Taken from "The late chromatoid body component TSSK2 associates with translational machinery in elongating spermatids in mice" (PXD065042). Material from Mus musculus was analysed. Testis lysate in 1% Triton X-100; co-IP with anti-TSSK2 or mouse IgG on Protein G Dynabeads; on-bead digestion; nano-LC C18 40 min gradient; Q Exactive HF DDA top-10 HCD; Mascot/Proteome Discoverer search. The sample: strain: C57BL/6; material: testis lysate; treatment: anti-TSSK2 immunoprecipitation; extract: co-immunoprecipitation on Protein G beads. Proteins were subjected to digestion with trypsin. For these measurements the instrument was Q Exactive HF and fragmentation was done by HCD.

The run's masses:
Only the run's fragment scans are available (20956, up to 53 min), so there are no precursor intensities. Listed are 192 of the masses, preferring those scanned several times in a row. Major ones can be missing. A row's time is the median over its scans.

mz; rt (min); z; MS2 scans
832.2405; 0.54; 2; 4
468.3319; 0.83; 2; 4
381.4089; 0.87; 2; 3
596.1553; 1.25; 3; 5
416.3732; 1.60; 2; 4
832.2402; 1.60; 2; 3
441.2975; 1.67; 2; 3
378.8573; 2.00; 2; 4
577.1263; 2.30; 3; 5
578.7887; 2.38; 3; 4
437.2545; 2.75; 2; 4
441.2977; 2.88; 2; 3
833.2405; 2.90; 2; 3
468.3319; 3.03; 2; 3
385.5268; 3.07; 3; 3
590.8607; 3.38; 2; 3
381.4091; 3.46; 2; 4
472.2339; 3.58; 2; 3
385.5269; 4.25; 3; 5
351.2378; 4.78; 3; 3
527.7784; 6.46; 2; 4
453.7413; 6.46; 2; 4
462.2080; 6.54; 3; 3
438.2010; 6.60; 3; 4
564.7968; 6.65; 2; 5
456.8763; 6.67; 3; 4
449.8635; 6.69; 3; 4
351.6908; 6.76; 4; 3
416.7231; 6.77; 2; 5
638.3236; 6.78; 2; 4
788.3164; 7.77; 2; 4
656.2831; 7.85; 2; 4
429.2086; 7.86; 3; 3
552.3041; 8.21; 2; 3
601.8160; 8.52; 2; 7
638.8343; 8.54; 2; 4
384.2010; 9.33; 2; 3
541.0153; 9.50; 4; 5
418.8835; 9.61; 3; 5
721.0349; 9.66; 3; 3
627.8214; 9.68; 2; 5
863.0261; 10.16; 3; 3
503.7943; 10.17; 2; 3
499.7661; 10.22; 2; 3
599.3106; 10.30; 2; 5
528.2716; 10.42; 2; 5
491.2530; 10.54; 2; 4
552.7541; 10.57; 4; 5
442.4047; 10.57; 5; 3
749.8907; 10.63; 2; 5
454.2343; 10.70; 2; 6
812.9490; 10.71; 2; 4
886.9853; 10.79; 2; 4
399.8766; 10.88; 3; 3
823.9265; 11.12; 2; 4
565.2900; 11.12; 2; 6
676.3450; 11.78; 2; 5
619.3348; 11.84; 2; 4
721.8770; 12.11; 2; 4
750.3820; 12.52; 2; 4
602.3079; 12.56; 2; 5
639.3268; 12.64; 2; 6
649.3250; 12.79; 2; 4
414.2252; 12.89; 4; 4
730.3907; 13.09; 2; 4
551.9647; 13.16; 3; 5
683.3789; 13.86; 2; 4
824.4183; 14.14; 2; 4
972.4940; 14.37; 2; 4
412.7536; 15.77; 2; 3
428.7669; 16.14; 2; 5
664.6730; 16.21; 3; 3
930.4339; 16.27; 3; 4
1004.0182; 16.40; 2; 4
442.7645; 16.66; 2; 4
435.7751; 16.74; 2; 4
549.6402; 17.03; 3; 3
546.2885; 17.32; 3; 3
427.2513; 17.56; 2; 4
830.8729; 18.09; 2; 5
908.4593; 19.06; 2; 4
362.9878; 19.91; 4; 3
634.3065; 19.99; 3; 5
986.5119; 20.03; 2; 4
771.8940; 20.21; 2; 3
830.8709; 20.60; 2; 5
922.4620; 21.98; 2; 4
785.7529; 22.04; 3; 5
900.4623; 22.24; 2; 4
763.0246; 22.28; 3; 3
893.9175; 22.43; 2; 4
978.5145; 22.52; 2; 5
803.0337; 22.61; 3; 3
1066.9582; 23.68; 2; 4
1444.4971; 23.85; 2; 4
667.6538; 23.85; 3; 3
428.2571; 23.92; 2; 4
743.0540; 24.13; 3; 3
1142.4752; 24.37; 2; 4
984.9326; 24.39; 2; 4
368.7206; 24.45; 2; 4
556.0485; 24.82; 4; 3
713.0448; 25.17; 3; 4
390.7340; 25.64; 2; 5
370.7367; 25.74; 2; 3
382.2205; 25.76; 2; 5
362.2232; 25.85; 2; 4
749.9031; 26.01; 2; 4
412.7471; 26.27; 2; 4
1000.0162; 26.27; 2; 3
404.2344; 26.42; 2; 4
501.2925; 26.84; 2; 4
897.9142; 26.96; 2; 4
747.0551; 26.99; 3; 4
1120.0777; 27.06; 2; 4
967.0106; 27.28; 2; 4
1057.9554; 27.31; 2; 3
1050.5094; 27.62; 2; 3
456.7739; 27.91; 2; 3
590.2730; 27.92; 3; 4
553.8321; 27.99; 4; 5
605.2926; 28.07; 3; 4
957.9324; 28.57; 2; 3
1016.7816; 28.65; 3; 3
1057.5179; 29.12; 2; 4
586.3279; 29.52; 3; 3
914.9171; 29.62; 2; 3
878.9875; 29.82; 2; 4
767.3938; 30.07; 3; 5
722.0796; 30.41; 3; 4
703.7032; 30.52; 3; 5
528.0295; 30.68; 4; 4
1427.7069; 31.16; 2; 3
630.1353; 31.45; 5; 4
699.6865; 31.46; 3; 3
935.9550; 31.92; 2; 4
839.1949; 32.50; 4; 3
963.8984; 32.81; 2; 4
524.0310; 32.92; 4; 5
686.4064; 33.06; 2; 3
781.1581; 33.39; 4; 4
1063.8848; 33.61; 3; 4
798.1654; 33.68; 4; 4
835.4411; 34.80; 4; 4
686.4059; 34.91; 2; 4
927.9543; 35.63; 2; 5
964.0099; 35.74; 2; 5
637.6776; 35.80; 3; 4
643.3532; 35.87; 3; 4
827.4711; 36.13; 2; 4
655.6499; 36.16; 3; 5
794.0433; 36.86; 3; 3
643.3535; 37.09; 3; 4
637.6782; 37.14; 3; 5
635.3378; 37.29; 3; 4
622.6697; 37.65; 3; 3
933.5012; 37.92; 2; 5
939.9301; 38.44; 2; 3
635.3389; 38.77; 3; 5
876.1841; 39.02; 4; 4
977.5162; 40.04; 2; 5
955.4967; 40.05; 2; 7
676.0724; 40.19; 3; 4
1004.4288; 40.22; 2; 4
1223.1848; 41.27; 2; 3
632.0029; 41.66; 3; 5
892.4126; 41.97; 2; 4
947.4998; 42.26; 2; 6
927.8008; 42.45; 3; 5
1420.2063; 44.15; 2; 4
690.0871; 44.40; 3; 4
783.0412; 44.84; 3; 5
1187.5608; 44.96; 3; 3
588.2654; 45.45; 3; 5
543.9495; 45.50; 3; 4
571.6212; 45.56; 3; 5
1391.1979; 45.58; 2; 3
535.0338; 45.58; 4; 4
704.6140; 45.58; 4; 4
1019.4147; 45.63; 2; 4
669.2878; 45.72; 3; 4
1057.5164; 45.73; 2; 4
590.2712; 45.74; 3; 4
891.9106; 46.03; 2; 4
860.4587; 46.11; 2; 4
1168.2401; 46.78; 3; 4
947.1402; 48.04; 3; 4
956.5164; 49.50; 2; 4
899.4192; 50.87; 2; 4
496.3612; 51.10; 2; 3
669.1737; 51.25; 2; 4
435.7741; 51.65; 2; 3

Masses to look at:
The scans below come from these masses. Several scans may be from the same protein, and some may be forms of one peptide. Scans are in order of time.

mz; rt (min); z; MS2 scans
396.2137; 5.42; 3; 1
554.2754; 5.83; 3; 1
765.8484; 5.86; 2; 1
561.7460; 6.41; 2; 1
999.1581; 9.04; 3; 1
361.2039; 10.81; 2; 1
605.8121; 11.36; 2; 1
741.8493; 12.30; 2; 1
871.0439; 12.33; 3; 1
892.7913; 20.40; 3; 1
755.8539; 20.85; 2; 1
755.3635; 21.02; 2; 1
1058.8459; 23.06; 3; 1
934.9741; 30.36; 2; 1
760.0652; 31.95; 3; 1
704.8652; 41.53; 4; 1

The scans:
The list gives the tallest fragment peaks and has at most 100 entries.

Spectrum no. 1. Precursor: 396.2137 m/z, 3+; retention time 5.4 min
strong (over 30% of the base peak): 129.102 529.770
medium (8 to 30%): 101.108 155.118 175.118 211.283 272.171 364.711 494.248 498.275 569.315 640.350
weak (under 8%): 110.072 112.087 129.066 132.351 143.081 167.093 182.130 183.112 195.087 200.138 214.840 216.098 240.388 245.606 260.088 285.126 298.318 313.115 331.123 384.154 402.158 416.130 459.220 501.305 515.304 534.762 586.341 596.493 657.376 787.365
Best match: KAGSDAAASRPR (very high)
Fragment ions:
101.11: a1+
112.09: imm(R-NH3)
129.07: int(AG)
143.08: int(AA)
175.12: y1+
182.13: b2-H2O+
183.11: b2-NH3+
200.14: b2+
216.10: int(AGS)
260.09: int(GSD)
272.17: y2+
331.12: int(AGSD)
364.71: y7++
459.22: b5+
494.25: y10++
498.28: y4-NH3+
515.30: y4+
529.77: y11++
569.32: y5-NH3+
586.34: y5+
640.35: y6-NH3+
657.38: y6+

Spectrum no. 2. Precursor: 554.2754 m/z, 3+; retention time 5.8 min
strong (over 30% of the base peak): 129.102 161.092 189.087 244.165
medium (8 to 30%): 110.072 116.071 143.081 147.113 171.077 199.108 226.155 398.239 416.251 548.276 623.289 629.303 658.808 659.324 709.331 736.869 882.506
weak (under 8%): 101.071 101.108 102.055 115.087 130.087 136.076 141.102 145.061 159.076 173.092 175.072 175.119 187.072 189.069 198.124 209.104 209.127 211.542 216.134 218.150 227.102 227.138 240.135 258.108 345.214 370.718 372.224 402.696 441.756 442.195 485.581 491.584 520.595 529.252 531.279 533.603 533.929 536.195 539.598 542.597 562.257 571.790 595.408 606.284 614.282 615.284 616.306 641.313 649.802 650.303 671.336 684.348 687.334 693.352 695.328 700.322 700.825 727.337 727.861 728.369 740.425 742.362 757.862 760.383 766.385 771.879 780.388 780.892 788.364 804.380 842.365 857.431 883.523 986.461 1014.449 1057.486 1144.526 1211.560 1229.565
Best match: TSSKDREPTQDATPK (very high)
Fragment ions:
101.07: imm(Q)
101.11: imm(K)
102.06: imm(E)
129.10: y1-H2O+
130.09: y1-NH3+
147.11: y1+
159.08: int(DA-CO)
161.09: a2+
171.08: b2-H2O+
173.09: int(AT)
175.07: int(SS)
187.07: int(DA)
189.09: b2+
198.12: int(SK-H2O)
199.11: int(PT)
216.13: int(SK)
226.16: y2-H2O+
227.10: int(EP)
227.14: y2-NH3+
244.17: y2+
258.11: b3-H2O+
345.21: y3+
398.24: y4-H2O+
402.70: b7++
416.25: y4+
442.20: int(PTQD)
491.58: y13+++
520.60: y14+++
531.28: y5+
548.28: p-H2O+++
571.79: y10++
614.28: b11-H2O++
623.29: b11++
629.30: y11++
641.31: y6-H2O+
649.80: b12-H2O++
650.30: b12-NH3++
658.81: b12++
684.35: y12-H2O++
693.35: y12++
700.32: b13-H2O++
700.83: b13-NH3++
709.33: b13++
727.86: y13-H2O++
728.37: y13-NH3++
736.87: y13++
742.36: y7-H2O+
757.86: b14++
760.38: y7+
771.88: y14-NH3++
780.39: y14++
780.89: y14++ 13C
804.38: b7+
857.43: y8+

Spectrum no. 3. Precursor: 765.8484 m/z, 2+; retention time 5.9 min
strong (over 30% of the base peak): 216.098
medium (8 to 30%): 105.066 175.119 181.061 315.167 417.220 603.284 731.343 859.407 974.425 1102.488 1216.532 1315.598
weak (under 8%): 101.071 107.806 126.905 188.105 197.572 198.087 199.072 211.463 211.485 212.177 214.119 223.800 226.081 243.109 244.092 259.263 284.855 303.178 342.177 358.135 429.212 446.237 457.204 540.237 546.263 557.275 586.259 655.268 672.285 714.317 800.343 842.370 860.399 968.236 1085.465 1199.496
Best match: SQVNQDQQGENQR (very high)
Fragment ions:
101.07: imm(Q)
175.12: y1+
188.11: a2+
198.09: b2-H2O+
199.07: b2-NH3+
214.12: int(VN)
216.10: b2+
243.11: int(NQ)
244.09: int(QD)
303.18: y2+
315.17: b3+
342.18: int(QVN)
358.14: int(NQD)
417.22: y3+
429.21: b4+
457.20: int(VNQD)
540.24: b5-NH3+
546.26: y4+
557.28: b5+
586.26: y5-NH3+
603.28: y5+
655.27: b6-NH3+
714.32: y6-NH3+
731.34: y6+
842.37: y7-NH3+
859.41: y7+
974.43: y8+
1085.47: y9-NH3+
1102.49: y9+
1199.50: y10-NH3+
1216.53: y10+
1315.60: y11+

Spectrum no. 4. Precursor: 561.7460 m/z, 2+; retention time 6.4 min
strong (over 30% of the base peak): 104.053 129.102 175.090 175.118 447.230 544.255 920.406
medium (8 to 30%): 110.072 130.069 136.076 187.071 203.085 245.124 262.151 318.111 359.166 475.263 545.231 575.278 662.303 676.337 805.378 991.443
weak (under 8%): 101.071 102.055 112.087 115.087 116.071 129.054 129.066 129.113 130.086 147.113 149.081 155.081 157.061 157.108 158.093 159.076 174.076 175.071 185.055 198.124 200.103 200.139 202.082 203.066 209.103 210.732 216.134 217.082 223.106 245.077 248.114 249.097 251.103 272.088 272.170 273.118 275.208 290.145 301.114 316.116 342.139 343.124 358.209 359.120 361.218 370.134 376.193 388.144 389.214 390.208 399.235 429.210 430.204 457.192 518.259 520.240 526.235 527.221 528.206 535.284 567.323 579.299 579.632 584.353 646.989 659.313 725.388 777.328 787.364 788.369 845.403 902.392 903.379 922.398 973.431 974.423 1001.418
Best match: MADENSNVSR (very high)
Fragment ions:
102.06: imm(E)
104.05: imm(M)
112.09: imm(R-NH3)
129.11: imm(R)
157.11: y1-H2O+
158.09: y1-NH3+
159.08: int(AD-CO)
175.09: a2+
175.12: y1+
187.07: int(AD)
202.08: int(NS)
203.09: b2+
217.08: int(DE-CO)
245.08: int(DE)
245.12: y2-NH3+
262.15: y2+
316.12: int(ADE)
318.11: b3+
359.12: int(DEN)
361.22: y3+
475.26: y4+
659.31: y6-NH3+
676.34: y6+
787.36: y7-H2O+
805.38: y7+
902.39: y8-H2O+
903.38: y8-NH3+
920.41: y8+
973.43: y9-H2O+
974.42: y9-NH3+
991.44: y9+

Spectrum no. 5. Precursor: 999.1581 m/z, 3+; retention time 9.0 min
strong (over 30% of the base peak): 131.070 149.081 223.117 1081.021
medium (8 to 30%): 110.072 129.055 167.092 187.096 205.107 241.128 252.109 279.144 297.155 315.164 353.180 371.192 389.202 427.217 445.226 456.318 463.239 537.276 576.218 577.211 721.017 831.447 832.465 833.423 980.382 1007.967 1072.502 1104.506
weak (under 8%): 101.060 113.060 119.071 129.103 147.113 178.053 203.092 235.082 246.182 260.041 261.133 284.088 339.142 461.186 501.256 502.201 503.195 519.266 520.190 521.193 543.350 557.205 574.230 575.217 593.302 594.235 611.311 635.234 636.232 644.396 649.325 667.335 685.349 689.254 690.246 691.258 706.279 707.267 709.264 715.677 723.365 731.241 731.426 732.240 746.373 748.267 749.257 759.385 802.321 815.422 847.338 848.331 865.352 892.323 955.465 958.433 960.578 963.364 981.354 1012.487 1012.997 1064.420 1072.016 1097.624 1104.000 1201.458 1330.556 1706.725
Best match: unknown

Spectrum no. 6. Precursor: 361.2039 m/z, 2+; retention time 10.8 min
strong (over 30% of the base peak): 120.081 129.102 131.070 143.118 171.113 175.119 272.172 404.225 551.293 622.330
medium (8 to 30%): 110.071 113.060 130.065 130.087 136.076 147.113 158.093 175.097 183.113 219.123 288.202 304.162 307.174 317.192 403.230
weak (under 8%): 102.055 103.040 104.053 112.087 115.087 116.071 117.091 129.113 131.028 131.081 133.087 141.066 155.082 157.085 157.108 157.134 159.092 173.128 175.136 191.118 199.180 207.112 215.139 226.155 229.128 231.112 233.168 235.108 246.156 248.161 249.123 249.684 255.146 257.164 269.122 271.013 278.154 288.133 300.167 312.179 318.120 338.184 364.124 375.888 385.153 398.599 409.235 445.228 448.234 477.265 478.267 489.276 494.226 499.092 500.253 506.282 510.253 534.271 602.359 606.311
Best match: VAFSAAR (very high)
Fragment ions:
112.09: imm(R-NH3)
120.08: imm(F)
129.11: imm(R)
143.12: a2+
157.11: y1-H2O+
158.09: y1-NH3+
171.11: b2+
175.12: y1+
207.11: int(FS-CO)
229.13: y2-NH3+
235.11: int(FS)
246.16: y2+
300.17: b3-H2O+
317.19: y3+
404.23: y4+
534.27: y5-NH3+
551.29: y5+
622.33: y6+

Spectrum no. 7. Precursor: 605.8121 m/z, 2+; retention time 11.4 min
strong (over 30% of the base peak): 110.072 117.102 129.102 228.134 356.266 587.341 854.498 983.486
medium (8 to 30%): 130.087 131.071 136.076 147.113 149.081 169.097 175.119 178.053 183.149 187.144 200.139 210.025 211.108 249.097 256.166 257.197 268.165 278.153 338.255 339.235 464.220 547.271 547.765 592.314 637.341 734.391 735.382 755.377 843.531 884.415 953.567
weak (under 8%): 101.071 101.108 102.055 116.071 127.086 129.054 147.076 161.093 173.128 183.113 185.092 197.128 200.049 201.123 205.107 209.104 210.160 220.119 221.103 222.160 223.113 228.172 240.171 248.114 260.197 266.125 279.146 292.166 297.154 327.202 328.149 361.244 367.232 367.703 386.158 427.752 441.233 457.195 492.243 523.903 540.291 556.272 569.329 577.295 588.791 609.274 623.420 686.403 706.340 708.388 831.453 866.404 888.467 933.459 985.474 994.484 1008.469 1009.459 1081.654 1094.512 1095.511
Best match: VQVEYKGEMK (very high)
Fragment ions:
101.07: imm(Q)
101.11: imm(K)
102.06: imm(E)
129.10: y1-H2O+
130.09: y1-NH3+
136.08: imm(Y)
147.11: y1+
200.14: a2+
211.11: b2-NH3+
228.13: b2+
278.15: y2+
327.20: b3+
464.22: y4+
492.24: y8++
547.27: y9-H2O++
547.77: y9-NH3++
556.27: y9++
592.31: y5+
755.38: y6+
866.40: y7-H2O+
884.42: y7+
933.46: b8+
983.49: y8+
1094.51: y9-NH3+
1095.51: y9-NH3+ 13C

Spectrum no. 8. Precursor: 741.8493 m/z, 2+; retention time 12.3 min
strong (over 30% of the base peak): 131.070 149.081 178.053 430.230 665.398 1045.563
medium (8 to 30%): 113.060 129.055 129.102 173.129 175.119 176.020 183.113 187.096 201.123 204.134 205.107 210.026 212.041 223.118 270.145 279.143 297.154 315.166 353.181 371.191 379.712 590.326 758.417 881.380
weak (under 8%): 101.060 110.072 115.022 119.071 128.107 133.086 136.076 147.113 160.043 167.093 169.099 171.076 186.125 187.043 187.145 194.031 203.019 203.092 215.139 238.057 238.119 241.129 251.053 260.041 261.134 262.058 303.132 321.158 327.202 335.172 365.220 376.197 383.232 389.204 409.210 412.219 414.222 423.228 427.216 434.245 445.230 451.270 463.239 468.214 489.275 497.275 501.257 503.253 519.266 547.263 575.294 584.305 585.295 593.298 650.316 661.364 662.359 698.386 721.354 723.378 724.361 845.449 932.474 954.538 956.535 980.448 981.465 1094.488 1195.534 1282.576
Best match: VTSTNVC[Carbamidomethyl]AGYPEGK (very high)
Fragment ions:
129.10: y1-H2O+
136.08: imm(Y)
147.11: y1+
173.13: a2+
183.11: b2-H2O+
186.13: y2-H2O+
201.12: b2+
204.13: y2+
270.15: b3-H2O+
303.13: int(STN)
315.17: y3-H2O+
371.19: b4-H2O+
389.20: b4+
412.22: y4-H2O+
430.23: y4+
503.25: b5+
584.31: b6-H2O+
585.30: b6-NH3+
593.30: y5+
650.32: y6+
721.35: y7+
881.38: y8+
980.45: y9+
1094.49: y10+
1195.53: y11+
1282.58: y12+

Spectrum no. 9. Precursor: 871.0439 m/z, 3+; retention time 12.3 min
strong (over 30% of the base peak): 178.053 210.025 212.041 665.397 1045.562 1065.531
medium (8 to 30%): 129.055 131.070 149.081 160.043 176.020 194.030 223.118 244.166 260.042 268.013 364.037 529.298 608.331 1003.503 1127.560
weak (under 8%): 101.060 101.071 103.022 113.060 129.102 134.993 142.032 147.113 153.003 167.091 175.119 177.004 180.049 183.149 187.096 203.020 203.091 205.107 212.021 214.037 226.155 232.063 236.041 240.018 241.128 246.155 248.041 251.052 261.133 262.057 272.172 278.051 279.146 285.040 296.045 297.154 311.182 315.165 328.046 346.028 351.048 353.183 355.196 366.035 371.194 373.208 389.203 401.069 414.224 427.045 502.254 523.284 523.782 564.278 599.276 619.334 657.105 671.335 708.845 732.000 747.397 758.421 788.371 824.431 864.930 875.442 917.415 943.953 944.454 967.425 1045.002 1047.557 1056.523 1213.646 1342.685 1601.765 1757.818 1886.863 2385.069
Best match: no confident match

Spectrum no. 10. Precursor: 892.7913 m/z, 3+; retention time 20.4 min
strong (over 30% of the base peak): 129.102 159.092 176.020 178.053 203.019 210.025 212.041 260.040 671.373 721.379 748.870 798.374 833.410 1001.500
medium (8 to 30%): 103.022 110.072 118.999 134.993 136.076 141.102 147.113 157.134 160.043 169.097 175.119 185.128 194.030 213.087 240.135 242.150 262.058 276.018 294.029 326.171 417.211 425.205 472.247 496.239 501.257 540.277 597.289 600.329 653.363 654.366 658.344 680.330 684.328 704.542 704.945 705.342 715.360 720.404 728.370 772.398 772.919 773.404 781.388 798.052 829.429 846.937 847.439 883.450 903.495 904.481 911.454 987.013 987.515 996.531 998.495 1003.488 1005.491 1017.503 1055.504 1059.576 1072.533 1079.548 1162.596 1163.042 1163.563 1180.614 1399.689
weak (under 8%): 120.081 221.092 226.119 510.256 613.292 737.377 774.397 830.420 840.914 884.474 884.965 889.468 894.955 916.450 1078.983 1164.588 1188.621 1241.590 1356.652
Best match: AKAAETVPDLPSPPTEAPAPASNTSTR (high)
Fragment ions:
175.12: y1+
240.14: int(APA)
326.17: int(PDL)
417.21: y8++
425.21: int(PPTE)
496.24: int(PPTEA)
501.26: y10++
510.26: int(PDLPS)
653.36: b7-H2O+
671.37: b7+
748.87: y15++
829.43: b17-H2O++
833.41: y8+
840.91: y17++
883.45: b9+
996.53: b10+
1001.50: y10+
1003.49: y20++
1055.50: y11-NH3+
1072.53: y11+
1162.60: b12-H2O+
1180.61: b12+
1399.69: y14+

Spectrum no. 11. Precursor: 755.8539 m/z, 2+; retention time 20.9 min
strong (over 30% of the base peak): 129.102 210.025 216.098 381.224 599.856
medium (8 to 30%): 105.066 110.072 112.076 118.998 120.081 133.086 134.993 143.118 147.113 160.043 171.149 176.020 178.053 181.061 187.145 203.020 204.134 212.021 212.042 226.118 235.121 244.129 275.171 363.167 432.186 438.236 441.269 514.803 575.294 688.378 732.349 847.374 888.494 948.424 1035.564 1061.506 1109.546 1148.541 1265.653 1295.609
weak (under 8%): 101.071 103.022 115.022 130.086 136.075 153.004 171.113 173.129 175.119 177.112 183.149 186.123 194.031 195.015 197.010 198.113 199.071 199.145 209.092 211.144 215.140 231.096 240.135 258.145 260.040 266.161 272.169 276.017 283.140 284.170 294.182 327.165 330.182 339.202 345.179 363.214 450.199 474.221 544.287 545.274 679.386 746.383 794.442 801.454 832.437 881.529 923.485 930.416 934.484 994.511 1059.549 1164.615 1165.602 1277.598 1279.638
Best match: SQFSLTN[Deamidated]GMYPHK (very high)
Fragment ions:
101.07: imm(Q)
110.07: imm(H)
120.08: imm(F)
129.10: y1-H2O+
130.09: y1-NH3+
136.08: imm(Y)
147.11: y1+
199.07: b2-NH3+
216.10: b2+
266.16: y2-H2O+
284.17: y2+
363.17: b3+
363.21: y3-H2O+
381.22: y3+
432.19: b4-H2O+
450.20: b4+
544.29: y4+
545.27: b5-H2O+
732.35: y6+
847.37: y7+
930.42: y8-H2O+
948.42: y8+
1061.51: y9+
1148.54: y10+
1277.60: y11-H2O+
1295.61: y11+

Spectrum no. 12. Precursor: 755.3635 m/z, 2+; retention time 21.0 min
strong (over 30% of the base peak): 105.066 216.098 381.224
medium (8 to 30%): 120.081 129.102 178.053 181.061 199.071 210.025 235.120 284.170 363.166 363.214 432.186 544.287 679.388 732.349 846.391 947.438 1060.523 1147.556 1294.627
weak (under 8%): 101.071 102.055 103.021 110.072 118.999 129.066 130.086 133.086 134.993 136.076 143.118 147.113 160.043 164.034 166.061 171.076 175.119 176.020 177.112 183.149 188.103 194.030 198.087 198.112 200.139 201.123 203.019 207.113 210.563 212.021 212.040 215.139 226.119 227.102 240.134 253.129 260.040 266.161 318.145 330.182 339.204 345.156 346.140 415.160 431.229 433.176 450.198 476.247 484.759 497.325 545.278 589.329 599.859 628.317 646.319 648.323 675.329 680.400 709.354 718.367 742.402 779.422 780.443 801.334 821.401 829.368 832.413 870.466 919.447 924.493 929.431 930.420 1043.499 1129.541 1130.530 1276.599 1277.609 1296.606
Relative to scan 11, the neutral mass is about 0.98 Da lighter. The peaks in common include scan 11's b2+, b3+, b4+, y1+, y2+, y3+, y4+ and y6+. Moved by the same mass: that scan's y7+ to 846.39, y8+ to 947.44, y9+ to 1060.52, y10+ to 1147.56, y11+ to 1294.63.
Best match: SQFSLTNGMYPHK (very high)
Fragment ions:
101.07: imm(Q)
110.07: imm(H)
120.08: imm(F)
129.10: y1-H2O+
130.09: y1-NH3+
136.08: imm(Y)
147.11: y1+
188.10: a2+
198.09: b2-H2O+
199.07: b2-NH3+
201.12: int(SL)
215.14: int(LT)
216.10: b2+
235.12: int(PH)
266.16: y2-H2O+
284.17: y2+
345.16: b3-H2O+
346.14: b3-NH3+
363.17: b3+
363.21: y3-H2O+
381.22: y3+
432.19: b4-H2O+
450.20: b4+
476.25: int(QFSL)
544.29: y4+
646.32: b6-H2O+
675.33: y5+
732.35: y6+
829.37: y7-NH3+
846.39: y7+
929.43: y8-H2O+
930.42: y8-NH3+
947.44: y8+
1043.50: y9-NH3+
1060.52: y9+
1129.54: y10-H2O+
1130.53: y10-NH3+
1147.56: y10+
1277.61: y11-NH3+
1294.63: y11+

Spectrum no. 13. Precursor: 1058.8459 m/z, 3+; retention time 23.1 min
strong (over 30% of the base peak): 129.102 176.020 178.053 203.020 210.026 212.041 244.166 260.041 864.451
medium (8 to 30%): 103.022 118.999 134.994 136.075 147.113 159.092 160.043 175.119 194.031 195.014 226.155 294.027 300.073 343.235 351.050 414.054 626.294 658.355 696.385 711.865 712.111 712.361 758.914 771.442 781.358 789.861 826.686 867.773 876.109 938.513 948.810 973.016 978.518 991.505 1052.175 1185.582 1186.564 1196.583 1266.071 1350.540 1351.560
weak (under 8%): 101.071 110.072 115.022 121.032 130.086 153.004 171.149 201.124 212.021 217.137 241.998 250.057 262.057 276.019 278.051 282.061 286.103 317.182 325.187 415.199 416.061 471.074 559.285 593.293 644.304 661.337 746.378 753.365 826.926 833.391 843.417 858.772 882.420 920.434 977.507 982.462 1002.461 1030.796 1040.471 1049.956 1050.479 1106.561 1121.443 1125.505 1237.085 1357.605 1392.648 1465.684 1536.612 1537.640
Best match: EVWTQHPGEGTAVSGGSEEKDFSDVTVVPK with an M+2 precursor (high)
Fragment ions:
101.07: imm(Q)
110.07: imm(H)
129.10: y1-H2O+
130.09: y1-NH3+
147.11: y1+
159.09: imm(W)
201.12: a2+
226.16: y2-H2O+
244.17: y2+
343.24: y3+
415.20: b3+
626.29: b5-H2O+
644.30: b5+
753.37: a6+
781.36: b6+
882.42: y17-NH3++
1052.18: p-H2O+++
1106.56: y10+
1196.58: y24++
1357.61: b26-NH3++
1392.65: b13+

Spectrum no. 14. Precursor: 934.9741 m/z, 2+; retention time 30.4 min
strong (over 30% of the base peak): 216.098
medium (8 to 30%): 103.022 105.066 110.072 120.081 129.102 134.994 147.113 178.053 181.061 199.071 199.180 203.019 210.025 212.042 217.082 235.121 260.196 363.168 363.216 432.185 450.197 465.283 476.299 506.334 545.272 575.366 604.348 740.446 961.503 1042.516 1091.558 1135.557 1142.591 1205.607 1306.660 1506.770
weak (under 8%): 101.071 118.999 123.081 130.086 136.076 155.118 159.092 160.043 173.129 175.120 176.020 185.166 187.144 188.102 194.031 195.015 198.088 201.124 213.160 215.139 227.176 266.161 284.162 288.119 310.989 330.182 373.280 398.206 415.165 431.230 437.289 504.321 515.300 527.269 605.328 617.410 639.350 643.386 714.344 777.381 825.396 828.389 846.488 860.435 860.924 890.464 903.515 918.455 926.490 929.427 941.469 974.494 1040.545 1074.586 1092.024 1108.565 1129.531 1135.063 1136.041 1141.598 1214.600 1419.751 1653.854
Against scan 12, the neutral mass is about 359.22 Da heavier. The peaks in common include scan 12's b2+, b3+ and b4+. Shifted by that mass: that scan's y1+ to 506.33 (y4+ here), y2+ to 643.39 (y5+ here), y3+ to 740.45 (y6+ here), y4+ to 903.52 (y7+ here), y6+ to 1091.56 (y9+ here).
Best match: SQFSLTNGMYPHKLVF (very high)
Fragment ions:
101.07: imm(Q)
110.07: imm(H)
120.08: imm(F)
136.08: imm(Y)
188.10: a2+
198.09: b2-H2O+
199.07: b2-NH3+
216.10: b2+
363.17: b3+
363.22: int(PHK)
432.19: b4-H2O+
450.20: b4+
476.30: int(PHKL)
506.33: y4+
545.27: b5-H2O+
575.37: int(PHKLV)
643.39: y5+
740.45: y6+
903.52: y7+
1091.56: y9+
1205.61: y10+
1306.66: y11+
1419.75: y12+
1506.77: y13+
1653.85: y14+

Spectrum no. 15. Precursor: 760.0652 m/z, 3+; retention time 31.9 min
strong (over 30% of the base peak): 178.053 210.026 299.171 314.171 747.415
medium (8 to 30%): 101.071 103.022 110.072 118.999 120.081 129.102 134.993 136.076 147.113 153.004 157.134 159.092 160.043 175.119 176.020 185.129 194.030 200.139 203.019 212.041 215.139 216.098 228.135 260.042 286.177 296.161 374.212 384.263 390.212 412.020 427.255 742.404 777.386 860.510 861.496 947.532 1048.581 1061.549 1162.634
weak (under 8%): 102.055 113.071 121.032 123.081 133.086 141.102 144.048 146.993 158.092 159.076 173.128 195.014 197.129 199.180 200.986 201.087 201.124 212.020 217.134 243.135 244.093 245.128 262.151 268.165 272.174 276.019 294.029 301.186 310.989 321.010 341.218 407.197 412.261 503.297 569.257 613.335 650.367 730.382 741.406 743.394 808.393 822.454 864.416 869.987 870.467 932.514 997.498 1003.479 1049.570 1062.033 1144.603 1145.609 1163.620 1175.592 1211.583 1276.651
Best match: ALNISDSSSQLNTSLPFLQSR (very high)
Fragment ions:
101.07: imm(Q)
120.08: imm(F)
157.13: a2+
158.09: y1-NH3+
175.12: y1+
185.13: b2+
245.13: y2-NH3+
262.15: y2+
299.17: b3+
341.22: int(LNI)
374.21: y6++
384.26: a4+
390.21: y3+
412.26: b4+
503.30: y4+
650.37: y5+
730.38: y6-NH3+
747.42: y6+
860.51: y7+
947.53: y8+
1003.48: b10+
1048.58: y9+
1144.60: y10-H2O+
1145.61: y10-NH3+
1162.63: y10+

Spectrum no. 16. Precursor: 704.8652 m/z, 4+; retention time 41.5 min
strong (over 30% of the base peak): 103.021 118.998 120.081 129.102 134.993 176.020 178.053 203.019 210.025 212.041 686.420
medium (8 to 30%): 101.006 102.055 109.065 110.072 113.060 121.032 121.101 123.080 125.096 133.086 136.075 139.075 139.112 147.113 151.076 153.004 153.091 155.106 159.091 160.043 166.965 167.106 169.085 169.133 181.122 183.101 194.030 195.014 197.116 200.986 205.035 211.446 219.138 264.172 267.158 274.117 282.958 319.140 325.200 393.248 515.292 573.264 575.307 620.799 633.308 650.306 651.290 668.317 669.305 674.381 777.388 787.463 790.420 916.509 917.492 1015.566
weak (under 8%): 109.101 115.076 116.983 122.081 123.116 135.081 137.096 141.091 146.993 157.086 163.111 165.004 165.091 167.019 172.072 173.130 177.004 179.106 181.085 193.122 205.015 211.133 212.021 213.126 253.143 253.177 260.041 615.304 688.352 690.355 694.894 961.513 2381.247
Best match: unassigned

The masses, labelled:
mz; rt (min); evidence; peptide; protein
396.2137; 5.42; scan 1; KAGSDAAASRPR; Rpl6
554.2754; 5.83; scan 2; TSSKDREPTQDATPK; Predicted gene, 50092 (A0A3Q4EGK1)
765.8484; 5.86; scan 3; SQVNQDQQGENQR; Caprin2
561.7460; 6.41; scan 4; MADENSNVSR; Rimbp3
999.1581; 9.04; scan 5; no label; -
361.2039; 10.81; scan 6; VAFSAAR; Caprin2
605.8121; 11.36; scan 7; VQVEYKGEMK; Hspa2
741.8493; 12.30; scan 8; VTSTNVC[Carbamidomethyl]AGYPEGK; Acr
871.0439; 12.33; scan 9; no label; -
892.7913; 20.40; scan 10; AKAAETVPDLPSPPTEAPAPASNTSTR; Tom1l2
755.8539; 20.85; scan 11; SQFSLTN[Deamidated]GMYPHK; Rpl6
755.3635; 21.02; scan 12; SQFSLTNGMYPHK; Rpl6
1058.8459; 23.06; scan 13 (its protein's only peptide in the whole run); EVWTQHPGEGTAVSGGSEEKDFSDVTVVPK with an M+2 precursor; Dync2i1 (rests on one peptide)
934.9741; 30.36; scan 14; SQFSLTNGMYPHKLVF; Rpl6
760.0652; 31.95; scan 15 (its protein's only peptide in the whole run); ALNISDSSSQLNTSLPFLQSR; Dync2i1 (rests on one peptide)
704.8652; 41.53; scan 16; no label; -

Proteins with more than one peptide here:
- Scans 1, 11, 12 and 14: 3 peptides of Large ribosomal subunit protein eL6 (Rpl6, P47911). These scans cover residues 18-29 and 281-296 of its 296 residues.
- Scans 3 and 6: 2 peptides of Caprin-2 (Caprin2, Q05A80). These scans cover residues 6-18 and 902-908 of its 1031 residues.
- Scans 13 and 15: 2 peptides of Cytoplasmic dynein 2 intermediate chain 1 (Dync2i1, Q8C761). These scans cover residues 496-525 and 565-585 of its 999 residues.